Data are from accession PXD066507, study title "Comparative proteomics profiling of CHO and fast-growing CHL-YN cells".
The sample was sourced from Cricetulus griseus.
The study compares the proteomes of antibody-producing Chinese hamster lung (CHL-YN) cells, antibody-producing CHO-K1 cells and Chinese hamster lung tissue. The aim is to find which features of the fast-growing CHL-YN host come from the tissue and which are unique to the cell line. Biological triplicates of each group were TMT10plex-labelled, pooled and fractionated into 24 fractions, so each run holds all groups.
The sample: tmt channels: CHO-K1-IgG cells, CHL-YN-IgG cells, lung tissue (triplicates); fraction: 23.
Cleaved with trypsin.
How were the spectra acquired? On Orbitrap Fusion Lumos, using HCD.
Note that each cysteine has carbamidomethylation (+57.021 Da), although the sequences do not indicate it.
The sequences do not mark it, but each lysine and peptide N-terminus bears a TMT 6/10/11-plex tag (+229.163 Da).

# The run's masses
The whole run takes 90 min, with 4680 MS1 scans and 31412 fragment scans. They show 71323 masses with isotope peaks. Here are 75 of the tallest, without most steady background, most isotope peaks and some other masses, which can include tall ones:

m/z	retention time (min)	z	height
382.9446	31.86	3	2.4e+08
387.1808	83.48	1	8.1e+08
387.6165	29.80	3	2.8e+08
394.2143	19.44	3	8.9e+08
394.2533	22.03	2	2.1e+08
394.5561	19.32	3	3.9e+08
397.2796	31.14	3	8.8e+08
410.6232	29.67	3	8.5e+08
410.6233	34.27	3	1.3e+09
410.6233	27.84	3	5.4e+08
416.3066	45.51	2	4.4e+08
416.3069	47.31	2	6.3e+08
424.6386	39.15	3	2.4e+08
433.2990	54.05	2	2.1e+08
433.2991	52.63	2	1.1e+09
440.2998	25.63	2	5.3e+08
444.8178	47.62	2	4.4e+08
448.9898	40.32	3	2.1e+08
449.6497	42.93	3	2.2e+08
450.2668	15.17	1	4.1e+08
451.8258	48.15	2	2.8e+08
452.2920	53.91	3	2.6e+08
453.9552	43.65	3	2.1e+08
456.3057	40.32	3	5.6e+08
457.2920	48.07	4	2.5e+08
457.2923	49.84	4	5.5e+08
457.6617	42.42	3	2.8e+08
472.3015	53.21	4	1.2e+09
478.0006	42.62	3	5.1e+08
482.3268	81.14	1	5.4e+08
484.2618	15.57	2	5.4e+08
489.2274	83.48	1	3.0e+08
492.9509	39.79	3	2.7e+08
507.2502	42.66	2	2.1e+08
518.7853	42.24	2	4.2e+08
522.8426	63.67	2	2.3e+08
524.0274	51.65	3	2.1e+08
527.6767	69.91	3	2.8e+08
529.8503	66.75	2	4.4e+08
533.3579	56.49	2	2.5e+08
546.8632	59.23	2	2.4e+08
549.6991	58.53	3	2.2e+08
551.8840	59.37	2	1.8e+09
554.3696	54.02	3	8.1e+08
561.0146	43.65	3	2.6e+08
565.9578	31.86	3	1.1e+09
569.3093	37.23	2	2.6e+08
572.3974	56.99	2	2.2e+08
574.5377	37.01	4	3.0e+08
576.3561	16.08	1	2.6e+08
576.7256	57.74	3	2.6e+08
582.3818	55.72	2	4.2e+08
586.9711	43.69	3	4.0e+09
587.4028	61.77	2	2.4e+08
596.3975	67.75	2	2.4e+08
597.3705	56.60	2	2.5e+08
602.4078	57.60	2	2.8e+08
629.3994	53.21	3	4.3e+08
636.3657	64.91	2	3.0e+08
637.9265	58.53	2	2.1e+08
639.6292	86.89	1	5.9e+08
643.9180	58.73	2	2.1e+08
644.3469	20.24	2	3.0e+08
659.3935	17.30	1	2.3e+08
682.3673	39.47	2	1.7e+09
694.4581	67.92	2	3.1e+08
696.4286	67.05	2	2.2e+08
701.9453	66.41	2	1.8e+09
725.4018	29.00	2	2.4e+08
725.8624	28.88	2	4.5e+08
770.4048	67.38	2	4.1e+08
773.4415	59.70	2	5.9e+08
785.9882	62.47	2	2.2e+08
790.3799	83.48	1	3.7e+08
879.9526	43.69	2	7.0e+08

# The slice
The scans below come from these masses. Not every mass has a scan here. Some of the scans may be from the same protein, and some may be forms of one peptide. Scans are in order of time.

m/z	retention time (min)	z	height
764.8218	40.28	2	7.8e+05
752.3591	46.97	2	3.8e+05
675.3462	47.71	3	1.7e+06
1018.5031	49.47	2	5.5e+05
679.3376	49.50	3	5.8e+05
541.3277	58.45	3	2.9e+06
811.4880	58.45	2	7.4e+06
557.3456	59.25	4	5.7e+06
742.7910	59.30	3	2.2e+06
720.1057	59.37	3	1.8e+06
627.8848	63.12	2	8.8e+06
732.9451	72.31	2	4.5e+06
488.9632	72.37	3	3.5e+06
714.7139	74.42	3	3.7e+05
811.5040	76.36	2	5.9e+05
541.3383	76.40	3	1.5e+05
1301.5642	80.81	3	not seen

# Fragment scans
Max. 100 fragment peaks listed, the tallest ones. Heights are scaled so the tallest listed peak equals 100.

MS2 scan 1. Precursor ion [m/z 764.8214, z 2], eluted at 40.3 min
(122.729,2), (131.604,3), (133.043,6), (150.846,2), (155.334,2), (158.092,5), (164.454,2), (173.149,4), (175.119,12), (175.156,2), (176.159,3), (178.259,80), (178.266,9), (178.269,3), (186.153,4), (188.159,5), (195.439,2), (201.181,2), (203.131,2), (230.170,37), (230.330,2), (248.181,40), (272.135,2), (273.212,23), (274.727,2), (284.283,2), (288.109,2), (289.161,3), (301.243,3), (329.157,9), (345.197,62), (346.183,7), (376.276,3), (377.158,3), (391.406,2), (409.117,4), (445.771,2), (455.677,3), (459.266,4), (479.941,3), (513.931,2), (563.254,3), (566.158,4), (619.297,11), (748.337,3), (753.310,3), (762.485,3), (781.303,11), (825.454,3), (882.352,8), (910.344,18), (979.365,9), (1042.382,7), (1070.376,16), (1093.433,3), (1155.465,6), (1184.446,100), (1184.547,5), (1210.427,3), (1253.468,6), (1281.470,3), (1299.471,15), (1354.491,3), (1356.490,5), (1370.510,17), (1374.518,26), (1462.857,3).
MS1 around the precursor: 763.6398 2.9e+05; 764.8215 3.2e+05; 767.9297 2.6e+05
Best hit: none found

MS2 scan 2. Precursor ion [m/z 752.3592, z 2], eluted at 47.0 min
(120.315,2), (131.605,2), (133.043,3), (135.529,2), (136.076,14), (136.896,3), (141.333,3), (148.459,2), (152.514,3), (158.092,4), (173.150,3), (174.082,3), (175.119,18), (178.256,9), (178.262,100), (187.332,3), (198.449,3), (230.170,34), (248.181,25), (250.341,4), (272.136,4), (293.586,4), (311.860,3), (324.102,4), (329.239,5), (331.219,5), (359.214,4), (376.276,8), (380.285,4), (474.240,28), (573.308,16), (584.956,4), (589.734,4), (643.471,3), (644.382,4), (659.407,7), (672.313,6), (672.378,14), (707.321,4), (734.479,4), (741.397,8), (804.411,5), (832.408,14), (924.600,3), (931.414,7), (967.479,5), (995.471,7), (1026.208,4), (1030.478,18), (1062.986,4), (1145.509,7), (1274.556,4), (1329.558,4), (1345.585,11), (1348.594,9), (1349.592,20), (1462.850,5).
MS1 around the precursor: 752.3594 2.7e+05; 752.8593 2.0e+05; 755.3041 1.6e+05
Best hit: EDVVCYYGNR
Confidence in the match: secure
Source protein: Transport and Golgi organization protein 2 homolog isoform X1 (Tango2, A0A9J7FYG5)
Fragment assignments:
230.170	whole tag
474.240	b2
1030.478	y8
175.119	y1
573.308	b3
672.378	b4
136.076	imm Y
832.408	b5
995.471	b6
931.414	y7
1145.509	y9
672.313	y5
804.411	a5
967.479	a6
331.219	a1
272.136	y2-NH3
359.214	b1
644.382	a4
158.092	y1-NH3
133.043	imm C(cam)

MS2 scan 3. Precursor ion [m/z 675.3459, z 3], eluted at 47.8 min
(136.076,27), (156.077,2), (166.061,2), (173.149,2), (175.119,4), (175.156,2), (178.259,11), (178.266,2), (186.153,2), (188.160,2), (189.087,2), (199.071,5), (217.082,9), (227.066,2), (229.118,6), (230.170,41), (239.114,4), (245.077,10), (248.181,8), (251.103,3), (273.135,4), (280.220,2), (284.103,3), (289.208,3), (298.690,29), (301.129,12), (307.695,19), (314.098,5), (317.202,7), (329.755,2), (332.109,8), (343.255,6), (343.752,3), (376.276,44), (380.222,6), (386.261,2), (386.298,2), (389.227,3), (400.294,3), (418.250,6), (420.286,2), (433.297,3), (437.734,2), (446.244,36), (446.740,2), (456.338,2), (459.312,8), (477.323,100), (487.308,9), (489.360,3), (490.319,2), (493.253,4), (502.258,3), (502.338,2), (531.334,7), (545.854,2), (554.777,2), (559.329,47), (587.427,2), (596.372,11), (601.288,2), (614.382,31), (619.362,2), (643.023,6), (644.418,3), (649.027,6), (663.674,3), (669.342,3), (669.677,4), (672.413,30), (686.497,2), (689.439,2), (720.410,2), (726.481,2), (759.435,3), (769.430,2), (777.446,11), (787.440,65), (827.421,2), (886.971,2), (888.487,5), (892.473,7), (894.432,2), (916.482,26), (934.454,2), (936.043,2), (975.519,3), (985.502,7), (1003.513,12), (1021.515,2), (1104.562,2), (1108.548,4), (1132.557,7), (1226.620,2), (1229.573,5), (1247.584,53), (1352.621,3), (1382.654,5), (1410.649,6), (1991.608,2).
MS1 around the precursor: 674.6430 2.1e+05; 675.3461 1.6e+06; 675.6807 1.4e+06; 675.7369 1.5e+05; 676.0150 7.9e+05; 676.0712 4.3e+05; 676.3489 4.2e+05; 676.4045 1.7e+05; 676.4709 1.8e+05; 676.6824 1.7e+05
Best hit: SEILDESEDYHTK
Confidence in the match: secure
Source protein: Metal transporter (A0A8C2MNS4)
Fragment assignments:
477.323	y2
787.440	b5
1247.584	b9
559.329	b3
376.276	y1
230.170	whole tag
446.244	b2
614.382	y3
672.413	b4
298.690	y3-H2O++
136.076	imm Y
916.482	b6
307.695	y3++
1003.513	b7
301.129	internal YH
596.372	y3-H2O
777.446	y4
245.077	internal DE
217.082	internal ES
332.109	internal DES
459.312	y2-H2O
531.334	a3
892.473	y5
985.502	b7-H2O
1132.557	b8
317.202	b1
380.222	y4-H2O++
1410.649	b10
418.250	a2
229.118	internal LD
1229.573	b9-H2O
199.071	internal ES-H2O
1382.654	a10
888.487	a6
314.098	internal DES-H2O
239.114	internal HT
273.135	internal YH-CO
669.677	precursor-H2O+++ 13C
1108.548	y7
389.227	y4++
975.519	a7
1352.621	y9
644.418	a4
759.435	y4-H2O
289.208	a1
502.258	y6-H2O++
669.342	precursor-H2O+++
554.777	y7++
189.087	internal ES-CO
1104.562	a8
437.734	y5-H2O++
769.430	b5-H2O
1021.515	y6
227.066	internal DE-H2O
446.740	y5++

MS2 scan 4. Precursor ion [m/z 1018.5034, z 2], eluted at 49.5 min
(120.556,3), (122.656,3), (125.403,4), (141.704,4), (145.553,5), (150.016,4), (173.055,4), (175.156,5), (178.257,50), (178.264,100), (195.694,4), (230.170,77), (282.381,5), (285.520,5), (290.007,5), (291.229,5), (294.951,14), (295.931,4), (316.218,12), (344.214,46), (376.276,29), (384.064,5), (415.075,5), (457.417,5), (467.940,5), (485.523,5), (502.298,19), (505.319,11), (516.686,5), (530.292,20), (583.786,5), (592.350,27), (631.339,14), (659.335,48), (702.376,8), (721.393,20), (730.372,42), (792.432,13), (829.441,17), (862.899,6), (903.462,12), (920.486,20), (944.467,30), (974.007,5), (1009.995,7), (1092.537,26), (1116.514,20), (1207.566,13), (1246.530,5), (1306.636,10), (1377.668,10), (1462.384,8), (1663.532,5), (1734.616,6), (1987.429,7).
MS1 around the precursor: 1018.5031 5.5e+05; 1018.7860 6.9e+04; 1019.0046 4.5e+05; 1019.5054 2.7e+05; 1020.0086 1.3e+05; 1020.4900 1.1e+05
Best hit: NWEAVDGDQAESEK
Confidence in the match: secure
Source protein: Cation-independent mannose-6-phosphate receptor (Igf2r, A0A8C2MX50)
Fragment assignments:
230.170	whole tag
659.335	b3
344.214	b1
730.372	b4
944.467	b6
376.276	y1
592.350	y3
1092.537	y8
721.393	y4
530.292	b2
920.486	y6
1116.514	b8
502.298	a2
829.441	b5
631.339	a3
1207.566	y9
792.432	y5
316.218	a1
903.462	y6-NH3
505.319	y2
1306.636	y10
1377.668	y11
702.376	a4
1009.995	precursor-NH3++
173.055	internal DG

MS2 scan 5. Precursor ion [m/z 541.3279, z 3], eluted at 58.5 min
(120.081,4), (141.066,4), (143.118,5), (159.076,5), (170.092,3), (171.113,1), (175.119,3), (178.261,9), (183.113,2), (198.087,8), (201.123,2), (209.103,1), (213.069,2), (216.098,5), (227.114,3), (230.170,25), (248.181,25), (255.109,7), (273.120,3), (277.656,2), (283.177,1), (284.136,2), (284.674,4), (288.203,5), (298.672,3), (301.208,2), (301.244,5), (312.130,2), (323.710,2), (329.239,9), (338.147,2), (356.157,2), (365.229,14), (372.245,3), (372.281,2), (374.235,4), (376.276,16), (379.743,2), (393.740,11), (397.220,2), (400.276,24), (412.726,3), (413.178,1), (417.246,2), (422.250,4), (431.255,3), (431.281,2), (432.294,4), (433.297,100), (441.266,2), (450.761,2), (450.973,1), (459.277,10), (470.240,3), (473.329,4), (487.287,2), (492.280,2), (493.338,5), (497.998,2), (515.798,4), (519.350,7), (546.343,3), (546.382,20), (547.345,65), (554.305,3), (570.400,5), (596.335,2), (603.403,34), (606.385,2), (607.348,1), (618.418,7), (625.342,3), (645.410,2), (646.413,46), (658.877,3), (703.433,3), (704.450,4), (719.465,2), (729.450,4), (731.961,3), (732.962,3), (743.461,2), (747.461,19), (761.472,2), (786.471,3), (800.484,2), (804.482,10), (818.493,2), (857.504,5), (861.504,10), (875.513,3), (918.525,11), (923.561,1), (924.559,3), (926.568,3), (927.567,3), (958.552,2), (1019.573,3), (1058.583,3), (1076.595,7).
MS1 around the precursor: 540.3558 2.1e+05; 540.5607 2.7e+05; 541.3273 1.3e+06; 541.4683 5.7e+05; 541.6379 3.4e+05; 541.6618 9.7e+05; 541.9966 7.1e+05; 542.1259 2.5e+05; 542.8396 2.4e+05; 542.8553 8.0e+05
Best hit: VAFVTGGGTGLGK
Confidence in the match: secure
Source protein: 2,4-dienoyl-CoA reductase [(3E)-enoyl-CoA-producing], mitochondrial (Decr1, A0A8C2MHH5)
Fragment assignments:
433.297	y2
547.345	b3
646.413	b4
603.403	y4
230.170	whole tag
400.276	b2
546.382	y3
747.461	b5
376.276	y1
918.525	b8
804.482	b6
861.504	b7
329.239	b1
198.087	internal TGG-H2O
519.350	a3
618.418	a4
1076.595	b10
159.076	internal TG
857.504	y8-H2O
143.118	internal GL-CO
301.244	a1
216.098	internal TGG
729.450	b5-H2O
120.081	imm F
704.450	y5
141.066	internal TG-H2O
273.120	internal TGGG
1019.573	b9
786.471	b6-H2O
875.513	y8
1058.583	b10-H2O
958.552	y9-H2O
800.484	y7-H2O
743.461	y6-H2O
719.465	a5
761.472	y6
818.493	y7
372.281	a2
183.113	internal VT-H2O
201.123	internal VT
171.113	internal GL

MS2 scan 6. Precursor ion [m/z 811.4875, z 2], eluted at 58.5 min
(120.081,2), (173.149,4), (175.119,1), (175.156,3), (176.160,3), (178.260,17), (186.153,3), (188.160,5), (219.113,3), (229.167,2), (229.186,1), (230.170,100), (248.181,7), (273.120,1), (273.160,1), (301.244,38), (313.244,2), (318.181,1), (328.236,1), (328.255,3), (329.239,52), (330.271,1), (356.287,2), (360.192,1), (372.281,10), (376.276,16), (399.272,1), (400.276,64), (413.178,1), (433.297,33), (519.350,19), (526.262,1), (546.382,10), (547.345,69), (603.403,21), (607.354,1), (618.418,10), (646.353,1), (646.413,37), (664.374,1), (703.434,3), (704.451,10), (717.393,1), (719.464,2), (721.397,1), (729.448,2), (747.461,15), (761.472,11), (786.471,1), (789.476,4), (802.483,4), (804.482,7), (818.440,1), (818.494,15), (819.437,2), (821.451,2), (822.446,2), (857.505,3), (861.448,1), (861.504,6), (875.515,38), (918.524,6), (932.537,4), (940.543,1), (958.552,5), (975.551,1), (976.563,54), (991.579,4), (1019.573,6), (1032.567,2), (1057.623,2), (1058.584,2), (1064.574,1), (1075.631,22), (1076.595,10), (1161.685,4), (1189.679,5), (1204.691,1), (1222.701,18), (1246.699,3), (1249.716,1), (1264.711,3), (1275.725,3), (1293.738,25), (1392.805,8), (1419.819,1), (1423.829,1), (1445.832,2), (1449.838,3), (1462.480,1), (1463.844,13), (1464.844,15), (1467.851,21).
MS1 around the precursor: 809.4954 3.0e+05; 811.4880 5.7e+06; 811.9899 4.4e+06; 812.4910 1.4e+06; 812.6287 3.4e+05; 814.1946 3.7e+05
The same neutral mass as scan 5, in a different charge state and at about the same time. Shared peaks include scan 5's y1, y2, y3, y4, y5, y6, y7 and y8.
Best hit: VAFVTGGGTGLGK
Confidence in the match: secure
Source protein: 2,4-dienoyl-CoA reductase [(3E)-enoyl-CoA-producing], mitochondrial (Decr1, A0A8C2MHH5)
Fragment assignments:
230.170	whole tag
547.345	b3
400.276	b2
976.563	y9
329.239	b1
301.244	a1
875.515	y8
646.413	b4
433.297	y2
1293.738	y12
1075.631	y10
603.403	y4
519.350	a3
1222.701	y11
376.276	y1
747.461	b5
818.494	y7
761.472	y6
618.418	a4
1076.595	b10
546.382	y3
704.451	y5
372.281	a2
804.482	b6
918.524	b8
861.504	b7
1019.573	b9
1189.679	b11
958.552	y9-H2O
802.483	precursor-H2O++
991.579	a9
1161.685	a11
1246.699	b12
219.113	internal AF
1275.725	y12-H2O
857.505	y8-H2O
1058.584	b10-H2O
1057.623	y10-H2O
719.464	a5
120.081	imm F
729.448	b5-H2O
1204.691	y11-H2O
318.181	internal AFV
273.120	internal TGGG
786.471	b6-H2O

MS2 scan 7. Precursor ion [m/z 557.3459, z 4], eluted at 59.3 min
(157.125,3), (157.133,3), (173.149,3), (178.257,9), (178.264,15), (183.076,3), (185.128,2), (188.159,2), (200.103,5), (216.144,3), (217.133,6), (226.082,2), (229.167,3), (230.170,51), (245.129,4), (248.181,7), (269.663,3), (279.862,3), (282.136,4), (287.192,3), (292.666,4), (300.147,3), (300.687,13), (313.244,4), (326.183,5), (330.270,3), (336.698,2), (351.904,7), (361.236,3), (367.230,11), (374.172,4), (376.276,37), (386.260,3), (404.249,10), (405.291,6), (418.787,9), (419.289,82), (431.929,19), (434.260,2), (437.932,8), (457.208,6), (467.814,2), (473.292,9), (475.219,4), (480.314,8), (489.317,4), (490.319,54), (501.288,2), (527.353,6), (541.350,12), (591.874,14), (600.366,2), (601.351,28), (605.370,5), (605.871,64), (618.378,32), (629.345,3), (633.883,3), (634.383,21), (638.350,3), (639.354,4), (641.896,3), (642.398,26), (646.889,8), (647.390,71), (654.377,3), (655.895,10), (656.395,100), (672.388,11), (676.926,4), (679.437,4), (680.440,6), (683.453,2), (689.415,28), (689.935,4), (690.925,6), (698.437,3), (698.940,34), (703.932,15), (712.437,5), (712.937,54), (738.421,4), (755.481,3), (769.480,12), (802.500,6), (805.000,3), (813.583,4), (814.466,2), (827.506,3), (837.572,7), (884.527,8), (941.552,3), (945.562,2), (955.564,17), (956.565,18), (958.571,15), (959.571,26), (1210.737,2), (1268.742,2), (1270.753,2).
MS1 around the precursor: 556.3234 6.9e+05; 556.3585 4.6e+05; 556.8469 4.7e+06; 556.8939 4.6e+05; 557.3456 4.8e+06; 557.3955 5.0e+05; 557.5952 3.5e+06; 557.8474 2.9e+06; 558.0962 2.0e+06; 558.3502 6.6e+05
Best hit: HLKPFETLLAQNK
Confidence in the match: secure
Source protein: Glutathione S-transferase (A0A8C2QI34)
Fragment assignments:
656.395	b7++
419.289	b3++
647.390	b7-H2O++
605.871	b6++
490.319	y2
712.937	b8++
230.170	whole tag
376.276	y1
618.378	y3
601.351	y3-NH3
689.415	y4
703.932	b8-H2O++
541.350	b5++
769.480	b9++
672.388	y4-NH3
367.230	b1
404.249	b6+++
473.292	y2-NH3
437.932	b7+++
480.314	b2
837.572	b3
802.500	y5
217.133	internal PF-CO
200.103	internal AQ
475.219	internal PFET
245.129	internal PF
374.172	internal PFE
805.000	b10++
361.236	b5+++
279.862	b3+++
157.133	internal LA-CO
1210.737	b6
600.366	y3-H2O
185.128	internal LA
336.698	y4-NH3++
467.814	b4++

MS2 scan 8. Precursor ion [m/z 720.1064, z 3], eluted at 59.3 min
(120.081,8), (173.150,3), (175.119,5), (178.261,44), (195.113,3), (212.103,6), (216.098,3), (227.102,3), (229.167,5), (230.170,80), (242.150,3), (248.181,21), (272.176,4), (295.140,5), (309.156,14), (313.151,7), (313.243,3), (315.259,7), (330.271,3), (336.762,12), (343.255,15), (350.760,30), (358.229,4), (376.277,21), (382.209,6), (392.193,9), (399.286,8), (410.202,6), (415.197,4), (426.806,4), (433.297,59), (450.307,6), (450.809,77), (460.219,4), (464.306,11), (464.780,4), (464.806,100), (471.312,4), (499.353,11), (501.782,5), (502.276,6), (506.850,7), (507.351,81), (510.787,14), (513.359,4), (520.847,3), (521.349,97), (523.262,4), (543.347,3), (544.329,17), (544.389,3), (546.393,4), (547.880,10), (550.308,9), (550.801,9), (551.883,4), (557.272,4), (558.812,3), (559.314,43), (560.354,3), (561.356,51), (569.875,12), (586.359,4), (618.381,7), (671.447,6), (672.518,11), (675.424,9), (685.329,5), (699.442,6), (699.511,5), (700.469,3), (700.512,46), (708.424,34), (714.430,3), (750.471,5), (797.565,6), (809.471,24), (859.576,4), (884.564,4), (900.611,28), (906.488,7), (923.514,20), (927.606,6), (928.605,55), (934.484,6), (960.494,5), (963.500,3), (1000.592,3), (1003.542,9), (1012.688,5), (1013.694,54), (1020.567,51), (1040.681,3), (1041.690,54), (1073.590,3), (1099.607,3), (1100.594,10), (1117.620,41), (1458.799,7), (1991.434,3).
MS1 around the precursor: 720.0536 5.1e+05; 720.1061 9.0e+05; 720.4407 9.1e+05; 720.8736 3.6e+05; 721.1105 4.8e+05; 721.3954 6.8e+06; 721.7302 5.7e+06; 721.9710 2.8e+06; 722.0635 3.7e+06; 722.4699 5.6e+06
Best hit: LKPMLPPNTFQGK
Confidence in the match: secure
Source protein: 2,4-dienoyl-CoA reductase [(3E)-enoyl-CoA-producing], mitochondrial (Decr1, A0A8C2MHH5)
Fragment assignments:
464.806	b4++
521.349	b5++
230.170	whole tag
433.297	y2
928.605	b4
1013.694	a5
1041.690	b5
1020.567	y7
561.356	y3
700.512	b2
559.314	y8++
1117.620	y8
708.424	y4
350.760	b2++
900.611	a4
809.471	y5
376.277	y1
923.514	y6
544.329	y3-NH3
343.255	b1
510.787	y7++
309.156	internal PPN
569.875	b6++
672.518	a2
1100.594	y8-NH3
675.424	b8++
550.308	y8-H2O++
1003.542	y7-NH3
550.801	y8-NH3++
120.081	imm F
399.286	b3++
906.488	y6-NH3
315.259	a1
1458.799	y11
313.151	internal PNT
699.442	internal KPML
410.202	internal PPNT
212.103	internal PN
502.276	y7-NH3++
797.565	b3
685.329	internal PPNTFQ
295.140	internal PNT-H2O
501.782	y7-H2O++
586.359	internal KPM
460.219	internal PNTF
557.272	internal PPNTF
216.098	internal NT
714.430	precursor-NH3+++
195.113	internal PP
1099.607	y8-H2O
543.347	y3-H2O

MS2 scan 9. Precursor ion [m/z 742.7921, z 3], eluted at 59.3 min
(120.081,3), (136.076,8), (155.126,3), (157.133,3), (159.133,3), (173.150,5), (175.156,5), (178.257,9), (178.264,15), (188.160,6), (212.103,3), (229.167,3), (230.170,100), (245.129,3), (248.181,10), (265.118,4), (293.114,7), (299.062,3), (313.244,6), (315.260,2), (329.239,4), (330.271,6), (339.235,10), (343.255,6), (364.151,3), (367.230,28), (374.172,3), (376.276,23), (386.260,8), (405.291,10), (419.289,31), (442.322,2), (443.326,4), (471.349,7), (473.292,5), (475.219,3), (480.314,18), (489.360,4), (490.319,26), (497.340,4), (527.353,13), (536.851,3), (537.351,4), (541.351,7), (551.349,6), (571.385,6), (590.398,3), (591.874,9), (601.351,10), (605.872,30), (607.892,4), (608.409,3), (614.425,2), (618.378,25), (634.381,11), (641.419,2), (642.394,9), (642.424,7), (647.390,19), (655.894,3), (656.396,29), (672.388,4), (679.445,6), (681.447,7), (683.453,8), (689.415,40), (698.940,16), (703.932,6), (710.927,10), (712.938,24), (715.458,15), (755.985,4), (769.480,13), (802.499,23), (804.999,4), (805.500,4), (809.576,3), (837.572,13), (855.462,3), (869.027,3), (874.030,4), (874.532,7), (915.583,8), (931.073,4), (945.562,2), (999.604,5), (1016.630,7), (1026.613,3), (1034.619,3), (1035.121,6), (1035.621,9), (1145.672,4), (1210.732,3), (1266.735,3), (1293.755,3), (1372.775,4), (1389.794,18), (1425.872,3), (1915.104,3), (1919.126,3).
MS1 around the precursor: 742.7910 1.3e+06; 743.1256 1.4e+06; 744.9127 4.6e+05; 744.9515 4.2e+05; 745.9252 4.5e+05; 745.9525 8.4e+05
Same neutral mass as scan 7, in a different charge state and at about the same time. Recurring here: that scan's b8++, b9++, b10++, y1, y2, y3, y4 and y5.
Best hit: HLKPFETLLAQNK
Confidence in the match: secure
Source protein: Glutathione S-transferase (A0A8C2QI34)
Fragment assignments:
230.170	whole tag
689.415	y4
419.289	b3++
605.872	b6++
656.396	b7++
367.230	b1
490.319	y2
618.378	y3
712.938	b8++
802.499	y5
376.276	y1
647.390	b7-H2O++
1389.794	y10
480.314	b2
837.572	b3
769.480	b9++
339.235	a1
601.351	y3-NH3
915.583	y6
1016.630	y7
541.351	b5++
874.532	y11++ 13C
471.349	internal LK
703.932	b8-H2O++
999.604	y7-NH3
473.292	y2-NH3
874.030	y11++
1372.775	y10-NH3
805.500	b10++ 13C
804.999	b10++
1145.672	y8
672.388	y4-NH3
475.219	internal PFET
245.129	internal PF
374.172	internal PFE
1210.732	b6
869.027	b11++
809.576	a3
120.081	imm F

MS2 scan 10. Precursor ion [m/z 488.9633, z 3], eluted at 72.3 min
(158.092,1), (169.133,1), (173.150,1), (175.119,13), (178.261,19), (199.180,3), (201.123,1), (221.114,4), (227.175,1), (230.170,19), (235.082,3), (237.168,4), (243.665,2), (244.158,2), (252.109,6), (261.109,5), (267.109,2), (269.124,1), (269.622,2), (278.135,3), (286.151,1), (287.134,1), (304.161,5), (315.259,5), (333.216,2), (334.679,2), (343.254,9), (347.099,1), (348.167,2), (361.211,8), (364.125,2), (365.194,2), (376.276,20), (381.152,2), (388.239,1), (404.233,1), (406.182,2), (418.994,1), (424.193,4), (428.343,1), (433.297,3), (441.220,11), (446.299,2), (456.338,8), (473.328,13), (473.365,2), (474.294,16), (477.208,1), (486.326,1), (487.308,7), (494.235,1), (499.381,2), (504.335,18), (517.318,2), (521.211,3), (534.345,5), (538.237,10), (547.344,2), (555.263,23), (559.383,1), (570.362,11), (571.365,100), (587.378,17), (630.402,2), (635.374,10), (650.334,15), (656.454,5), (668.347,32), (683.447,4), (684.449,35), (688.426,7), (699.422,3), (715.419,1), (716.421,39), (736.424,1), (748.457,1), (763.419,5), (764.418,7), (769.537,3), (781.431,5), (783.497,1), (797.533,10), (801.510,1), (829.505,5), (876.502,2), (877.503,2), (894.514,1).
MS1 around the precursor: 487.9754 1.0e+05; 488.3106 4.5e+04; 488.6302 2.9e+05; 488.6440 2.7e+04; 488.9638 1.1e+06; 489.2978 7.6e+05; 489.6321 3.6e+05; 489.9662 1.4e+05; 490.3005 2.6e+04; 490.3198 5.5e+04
Best hit: LLDLLLNHER
Confidence in the match: secure
Source protein: Glutathione S-transferase (A0A8C2QI34)
Fragment assignments:
571.365	b3
684.449	b4
668.347	y5
555.263	y4
230.170	whole tag
650.334	y5-H2O
175.119	y1
441.220	y3
797.533	b5
538.237	y4-NH3
343.254	b1
456.338	b2
252.109	internal NH
781.431	y6
763.419	y6-H2O
304.161	y2
315.259	a1
656.454	a4
221.114	y3++
424.193	y3-NH3
769.537	a5
199.180	internal LL-CO
278.135	y4++
269.622	y4-NH3++
381.152	internal NHE
267.109	internal HE
334.679	y5++
365.194	internal LNH
876.502	y7-H2O
494.235	internal LNHE
287.134	y2-NH3
286.151	y2-H2O
158.092	y1-NH3
227.175	internal LL
428.343	a2
894.514	y7

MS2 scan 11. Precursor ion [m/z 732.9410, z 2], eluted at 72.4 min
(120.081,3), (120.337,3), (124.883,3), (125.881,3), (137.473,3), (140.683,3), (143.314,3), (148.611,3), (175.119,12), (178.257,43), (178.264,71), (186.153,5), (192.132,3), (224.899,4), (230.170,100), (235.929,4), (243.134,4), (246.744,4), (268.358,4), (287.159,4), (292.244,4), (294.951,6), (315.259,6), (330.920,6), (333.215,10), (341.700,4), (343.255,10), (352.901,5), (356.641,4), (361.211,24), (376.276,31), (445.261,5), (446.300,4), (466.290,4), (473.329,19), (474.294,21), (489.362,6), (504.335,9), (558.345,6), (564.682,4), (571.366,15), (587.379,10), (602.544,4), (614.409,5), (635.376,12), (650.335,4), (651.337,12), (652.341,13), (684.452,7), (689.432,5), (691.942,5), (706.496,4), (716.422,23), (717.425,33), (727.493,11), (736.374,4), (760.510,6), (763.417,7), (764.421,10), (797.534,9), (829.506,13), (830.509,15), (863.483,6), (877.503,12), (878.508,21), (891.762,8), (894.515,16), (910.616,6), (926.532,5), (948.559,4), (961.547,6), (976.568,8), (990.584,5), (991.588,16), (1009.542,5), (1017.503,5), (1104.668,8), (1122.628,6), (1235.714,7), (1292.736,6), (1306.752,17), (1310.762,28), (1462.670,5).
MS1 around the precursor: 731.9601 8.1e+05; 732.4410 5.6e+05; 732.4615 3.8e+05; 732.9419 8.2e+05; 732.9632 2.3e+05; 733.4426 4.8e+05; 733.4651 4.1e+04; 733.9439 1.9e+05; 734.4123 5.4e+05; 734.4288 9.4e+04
Same neutral mass as scan 10, in a different charge state and at about the same time. Shared peaks include that scan's b1, b3, b4, b5, y1 and y7.
Best hit: LLDLLLNHER
Confidence in the match: probable
Source protein: Glutathione S-transferase (A0A8C2QI34)
Fragment assignments:
230.170	whole tag
894.515	y7
571.366	b3
175.119	y1
343.255	b1
797.534	b5
684.452	b4
763.417	y6-H2O
1122.628	y9
910.616	b6
315.259	a1
1009.542	y8
650.335	y5-H2O
Likely co-fragmented peptide: MILEIMQK [z=2] - y1 376.276, b2 474.294, y2 504.335, b3 587.379, y3 635.376, b4 716.422, b5 829.506, y5 877.503, y6 990.584

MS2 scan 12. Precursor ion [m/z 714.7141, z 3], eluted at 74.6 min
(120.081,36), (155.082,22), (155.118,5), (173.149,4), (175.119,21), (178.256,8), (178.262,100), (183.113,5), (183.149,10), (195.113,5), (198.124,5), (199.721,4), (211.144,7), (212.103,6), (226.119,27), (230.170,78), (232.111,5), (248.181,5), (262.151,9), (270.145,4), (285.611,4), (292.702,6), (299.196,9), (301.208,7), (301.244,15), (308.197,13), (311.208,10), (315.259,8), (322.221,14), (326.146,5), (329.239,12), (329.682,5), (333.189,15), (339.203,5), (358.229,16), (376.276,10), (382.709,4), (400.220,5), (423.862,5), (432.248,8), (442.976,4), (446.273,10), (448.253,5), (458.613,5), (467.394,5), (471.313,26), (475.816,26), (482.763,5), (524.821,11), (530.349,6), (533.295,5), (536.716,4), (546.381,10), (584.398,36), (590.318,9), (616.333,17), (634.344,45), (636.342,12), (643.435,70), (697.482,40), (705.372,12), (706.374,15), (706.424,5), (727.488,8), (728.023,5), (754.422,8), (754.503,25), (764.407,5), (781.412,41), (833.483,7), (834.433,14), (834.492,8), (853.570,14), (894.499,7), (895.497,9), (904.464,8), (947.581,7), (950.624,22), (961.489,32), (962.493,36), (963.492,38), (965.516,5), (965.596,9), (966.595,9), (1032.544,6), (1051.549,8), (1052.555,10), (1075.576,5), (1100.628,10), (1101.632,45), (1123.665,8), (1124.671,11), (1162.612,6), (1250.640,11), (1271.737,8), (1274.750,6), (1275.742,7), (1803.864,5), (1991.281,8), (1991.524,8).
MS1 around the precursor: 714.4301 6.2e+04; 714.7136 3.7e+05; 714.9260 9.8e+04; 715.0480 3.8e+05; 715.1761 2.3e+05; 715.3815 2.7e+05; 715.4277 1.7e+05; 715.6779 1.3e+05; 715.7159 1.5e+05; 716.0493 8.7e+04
Best hit: AMTTFLSSLGAQCVIASR
Confidence in the match: secure
Source protein: 2,4-dienoyl-CoA reductase [(3E)-enoyl-CoA-producing], mitochondrial (Decr1, A0A8C2MHH5)
Fragment assignments:
230.170	whole tag
634.344	b4
781.412	b5
963.492	y9 13C2
962.493	y9 13C
120.081	imm F
961.489	y9
175.119	y1
616.333	b4-H2O
333.189	y3
705.372	y6
446.273	y4
262.151	y2
432.248	b2
904.464	y8
894.499	b6
301.208	b1
533.295	b3
Likely co-fragmented peptide: QILLGPNTGLSGGMPGALPPLPGKI [z=4] - b2 471.313, y3 546.381, b3 584.398, y4 643.435, b4 697.482, b5 754.503, y6 853.570, y7 950.624, b7 965.596, b9 1123.665

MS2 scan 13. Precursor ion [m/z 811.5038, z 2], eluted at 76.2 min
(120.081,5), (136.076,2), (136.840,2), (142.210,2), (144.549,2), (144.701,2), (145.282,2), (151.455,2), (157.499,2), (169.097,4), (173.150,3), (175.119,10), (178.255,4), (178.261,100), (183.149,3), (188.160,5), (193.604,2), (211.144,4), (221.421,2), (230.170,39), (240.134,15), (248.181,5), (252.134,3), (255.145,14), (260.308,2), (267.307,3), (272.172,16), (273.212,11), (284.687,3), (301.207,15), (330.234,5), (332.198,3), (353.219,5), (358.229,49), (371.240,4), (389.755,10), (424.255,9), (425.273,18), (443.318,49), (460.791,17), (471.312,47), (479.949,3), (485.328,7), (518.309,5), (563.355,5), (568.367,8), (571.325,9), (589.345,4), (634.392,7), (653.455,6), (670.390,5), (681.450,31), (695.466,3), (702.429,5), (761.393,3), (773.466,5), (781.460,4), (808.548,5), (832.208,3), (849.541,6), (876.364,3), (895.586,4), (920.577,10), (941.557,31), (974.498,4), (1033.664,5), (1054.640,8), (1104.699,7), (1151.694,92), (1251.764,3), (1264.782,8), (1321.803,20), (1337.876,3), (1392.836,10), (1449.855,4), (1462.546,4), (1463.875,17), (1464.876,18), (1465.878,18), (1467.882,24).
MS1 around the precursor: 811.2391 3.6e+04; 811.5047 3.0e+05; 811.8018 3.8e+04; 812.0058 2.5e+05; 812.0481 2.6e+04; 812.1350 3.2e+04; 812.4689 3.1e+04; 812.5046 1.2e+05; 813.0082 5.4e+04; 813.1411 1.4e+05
Best hit: AGLPLPAALAFVPR
Confidence in the match: secure
Source protein: E3 ubiquitin-protein ligase HECTD3 (Hectd3, A0A8C2QID5)
Fragment assignments:
1151.694	y11
443.318	a3
358.229	b2
471.312	b3
230.170	whole tag
681.450	b5
941.557	y9
1321.803	y13
272.172	y2
240.134	internal PAA
301.207	b1
255.145	y2-NH3
273.212	a1
920.577	b8
175.119	y1
571.325	internal PAALAF
424.255	internal PAALA
1264.782	y12
568.367	b4
1054.640	y10
1104.699	b10
849.541	b7
653.455	a5
353.219	internal LPAA
773.466	y7
330.234	a2
563.355	internal PLPAAL
518.309	y4
702.429	y6
1033.664	b9
120.081	imm F
589.345	y5
169.097	internal PA
371.240	y3
211.144	internal LP
332.198	internal LAF
183.149	internal LP-CO
1251.764	b11

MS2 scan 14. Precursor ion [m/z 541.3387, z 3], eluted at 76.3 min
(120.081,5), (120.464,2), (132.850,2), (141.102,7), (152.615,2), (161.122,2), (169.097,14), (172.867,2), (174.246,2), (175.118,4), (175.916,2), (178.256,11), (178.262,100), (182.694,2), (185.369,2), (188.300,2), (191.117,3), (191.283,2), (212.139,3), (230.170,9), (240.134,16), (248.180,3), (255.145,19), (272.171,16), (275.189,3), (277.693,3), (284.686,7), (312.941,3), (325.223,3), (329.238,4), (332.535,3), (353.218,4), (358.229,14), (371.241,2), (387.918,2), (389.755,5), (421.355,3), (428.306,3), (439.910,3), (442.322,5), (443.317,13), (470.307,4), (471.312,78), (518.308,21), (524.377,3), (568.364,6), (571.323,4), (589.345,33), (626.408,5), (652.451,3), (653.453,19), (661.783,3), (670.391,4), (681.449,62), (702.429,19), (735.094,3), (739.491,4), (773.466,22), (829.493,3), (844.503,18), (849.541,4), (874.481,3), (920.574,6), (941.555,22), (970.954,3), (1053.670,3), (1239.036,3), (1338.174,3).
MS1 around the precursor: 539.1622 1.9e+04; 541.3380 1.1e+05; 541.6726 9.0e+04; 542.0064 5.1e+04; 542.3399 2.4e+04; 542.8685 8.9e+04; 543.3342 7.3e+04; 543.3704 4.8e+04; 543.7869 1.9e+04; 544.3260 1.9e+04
Same neutral mass as scan 13, at another charge and at about the same time. Shared peaks include scan 13's y1, y2, y3, y4, y5, y6, y7 and y9.
Best hit: AGLPLPAALAFVPR
Confidence in the match: secure
Source protein: E3 ubiquitin-protein ligase HECTD3 (Hectd3, A0A8C2QID5)
Fragment assignments:
471.312	b3
681.449	b5
589.345	y5
941.555	y9
773.466	y7
518.308	y4
702.429	y6
653.453	a5
255.145	y2-NH3
844.503	y8
272.171	y2
240.134	internal PAA
169.097	internal PA
358.229	b2
443.317	a3
230.170	whole tag
141.102	internal PA-CO
568.364	b4
920.574	b8
120.081	imm F
571.323	internal PAALAF
175.118	y1
353.218	internal LPAA
849.541	b7
371.241	y3

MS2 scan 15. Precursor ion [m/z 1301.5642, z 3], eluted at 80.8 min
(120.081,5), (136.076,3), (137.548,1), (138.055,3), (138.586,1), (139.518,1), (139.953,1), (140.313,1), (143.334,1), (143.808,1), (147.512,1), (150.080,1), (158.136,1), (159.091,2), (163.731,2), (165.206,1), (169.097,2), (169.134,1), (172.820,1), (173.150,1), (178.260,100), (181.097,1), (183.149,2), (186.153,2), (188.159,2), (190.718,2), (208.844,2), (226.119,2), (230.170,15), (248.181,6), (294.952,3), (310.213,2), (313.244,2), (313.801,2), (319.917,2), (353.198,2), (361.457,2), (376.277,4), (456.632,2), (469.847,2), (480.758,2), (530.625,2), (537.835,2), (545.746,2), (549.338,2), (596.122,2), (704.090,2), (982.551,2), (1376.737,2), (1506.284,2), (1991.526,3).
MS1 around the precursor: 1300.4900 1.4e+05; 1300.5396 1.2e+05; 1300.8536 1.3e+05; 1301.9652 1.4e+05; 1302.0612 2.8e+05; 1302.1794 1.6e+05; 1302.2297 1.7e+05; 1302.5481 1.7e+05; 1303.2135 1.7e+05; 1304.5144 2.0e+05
Best hit: no peptide assigned

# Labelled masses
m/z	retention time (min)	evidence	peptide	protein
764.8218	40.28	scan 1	unassigned	-
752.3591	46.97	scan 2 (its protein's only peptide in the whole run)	EDVVCYYGNR	Tango2 (rests on one peptide)
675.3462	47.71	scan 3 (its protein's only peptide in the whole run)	SEILDESEDYHTK	Metal transporter (A0A8C2MNS4) (rests on one peptide)
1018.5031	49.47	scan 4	NWEAVDGDQAESEK	Igf2r
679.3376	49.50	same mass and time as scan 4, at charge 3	NWEAVDGDQAESEK	Igf2r
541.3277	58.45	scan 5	VAFVTGGGTGLGK	Decr1
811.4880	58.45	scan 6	VAFVTGGGTGLGK	Decr1
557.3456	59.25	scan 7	HLKPFETLLAQNK	Glutathione S-transferase (A0A8C2QI34)
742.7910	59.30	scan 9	HLKPFETLLAQNK	Glutathione S-transferase (A0A8C2QI34)
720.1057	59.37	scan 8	LKPMLPPNTFQGK	Decr1
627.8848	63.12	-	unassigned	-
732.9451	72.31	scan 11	LLDLLLNHER	Glutathione S-transferase (A0A8C2QI34)
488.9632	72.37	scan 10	LLDLLLNHER	Glutathione S-transferase (A0A8C2QI34)
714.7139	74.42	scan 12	AMTTFLSSLGAQCVIASR	Decr1
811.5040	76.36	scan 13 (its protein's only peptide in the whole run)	AGLPLPAALAFVPR	Hectd3 (rests on one peptide)
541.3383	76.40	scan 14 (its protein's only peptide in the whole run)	AGLPLPAALAFVPR	Hectd3 (rests on one peptide)
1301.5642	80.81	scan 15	unassigned	-

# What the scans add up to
- Scans 5, 6, 8 and 12: 3 peptides of 2,4-dienoyl-CoA reductase [(3E)-enoyl-CoA-producing], mitochondrial (Decr1, A0A8C2MHH5). These scans cover residues 48-91 of its 335 residues.
- Scans 7, 9, 10 and 11: 2 peptides of Glutathione S-transferase (A0A8C2QI34). These scans cover residues 141-153 and 171-180 of its 225 residues.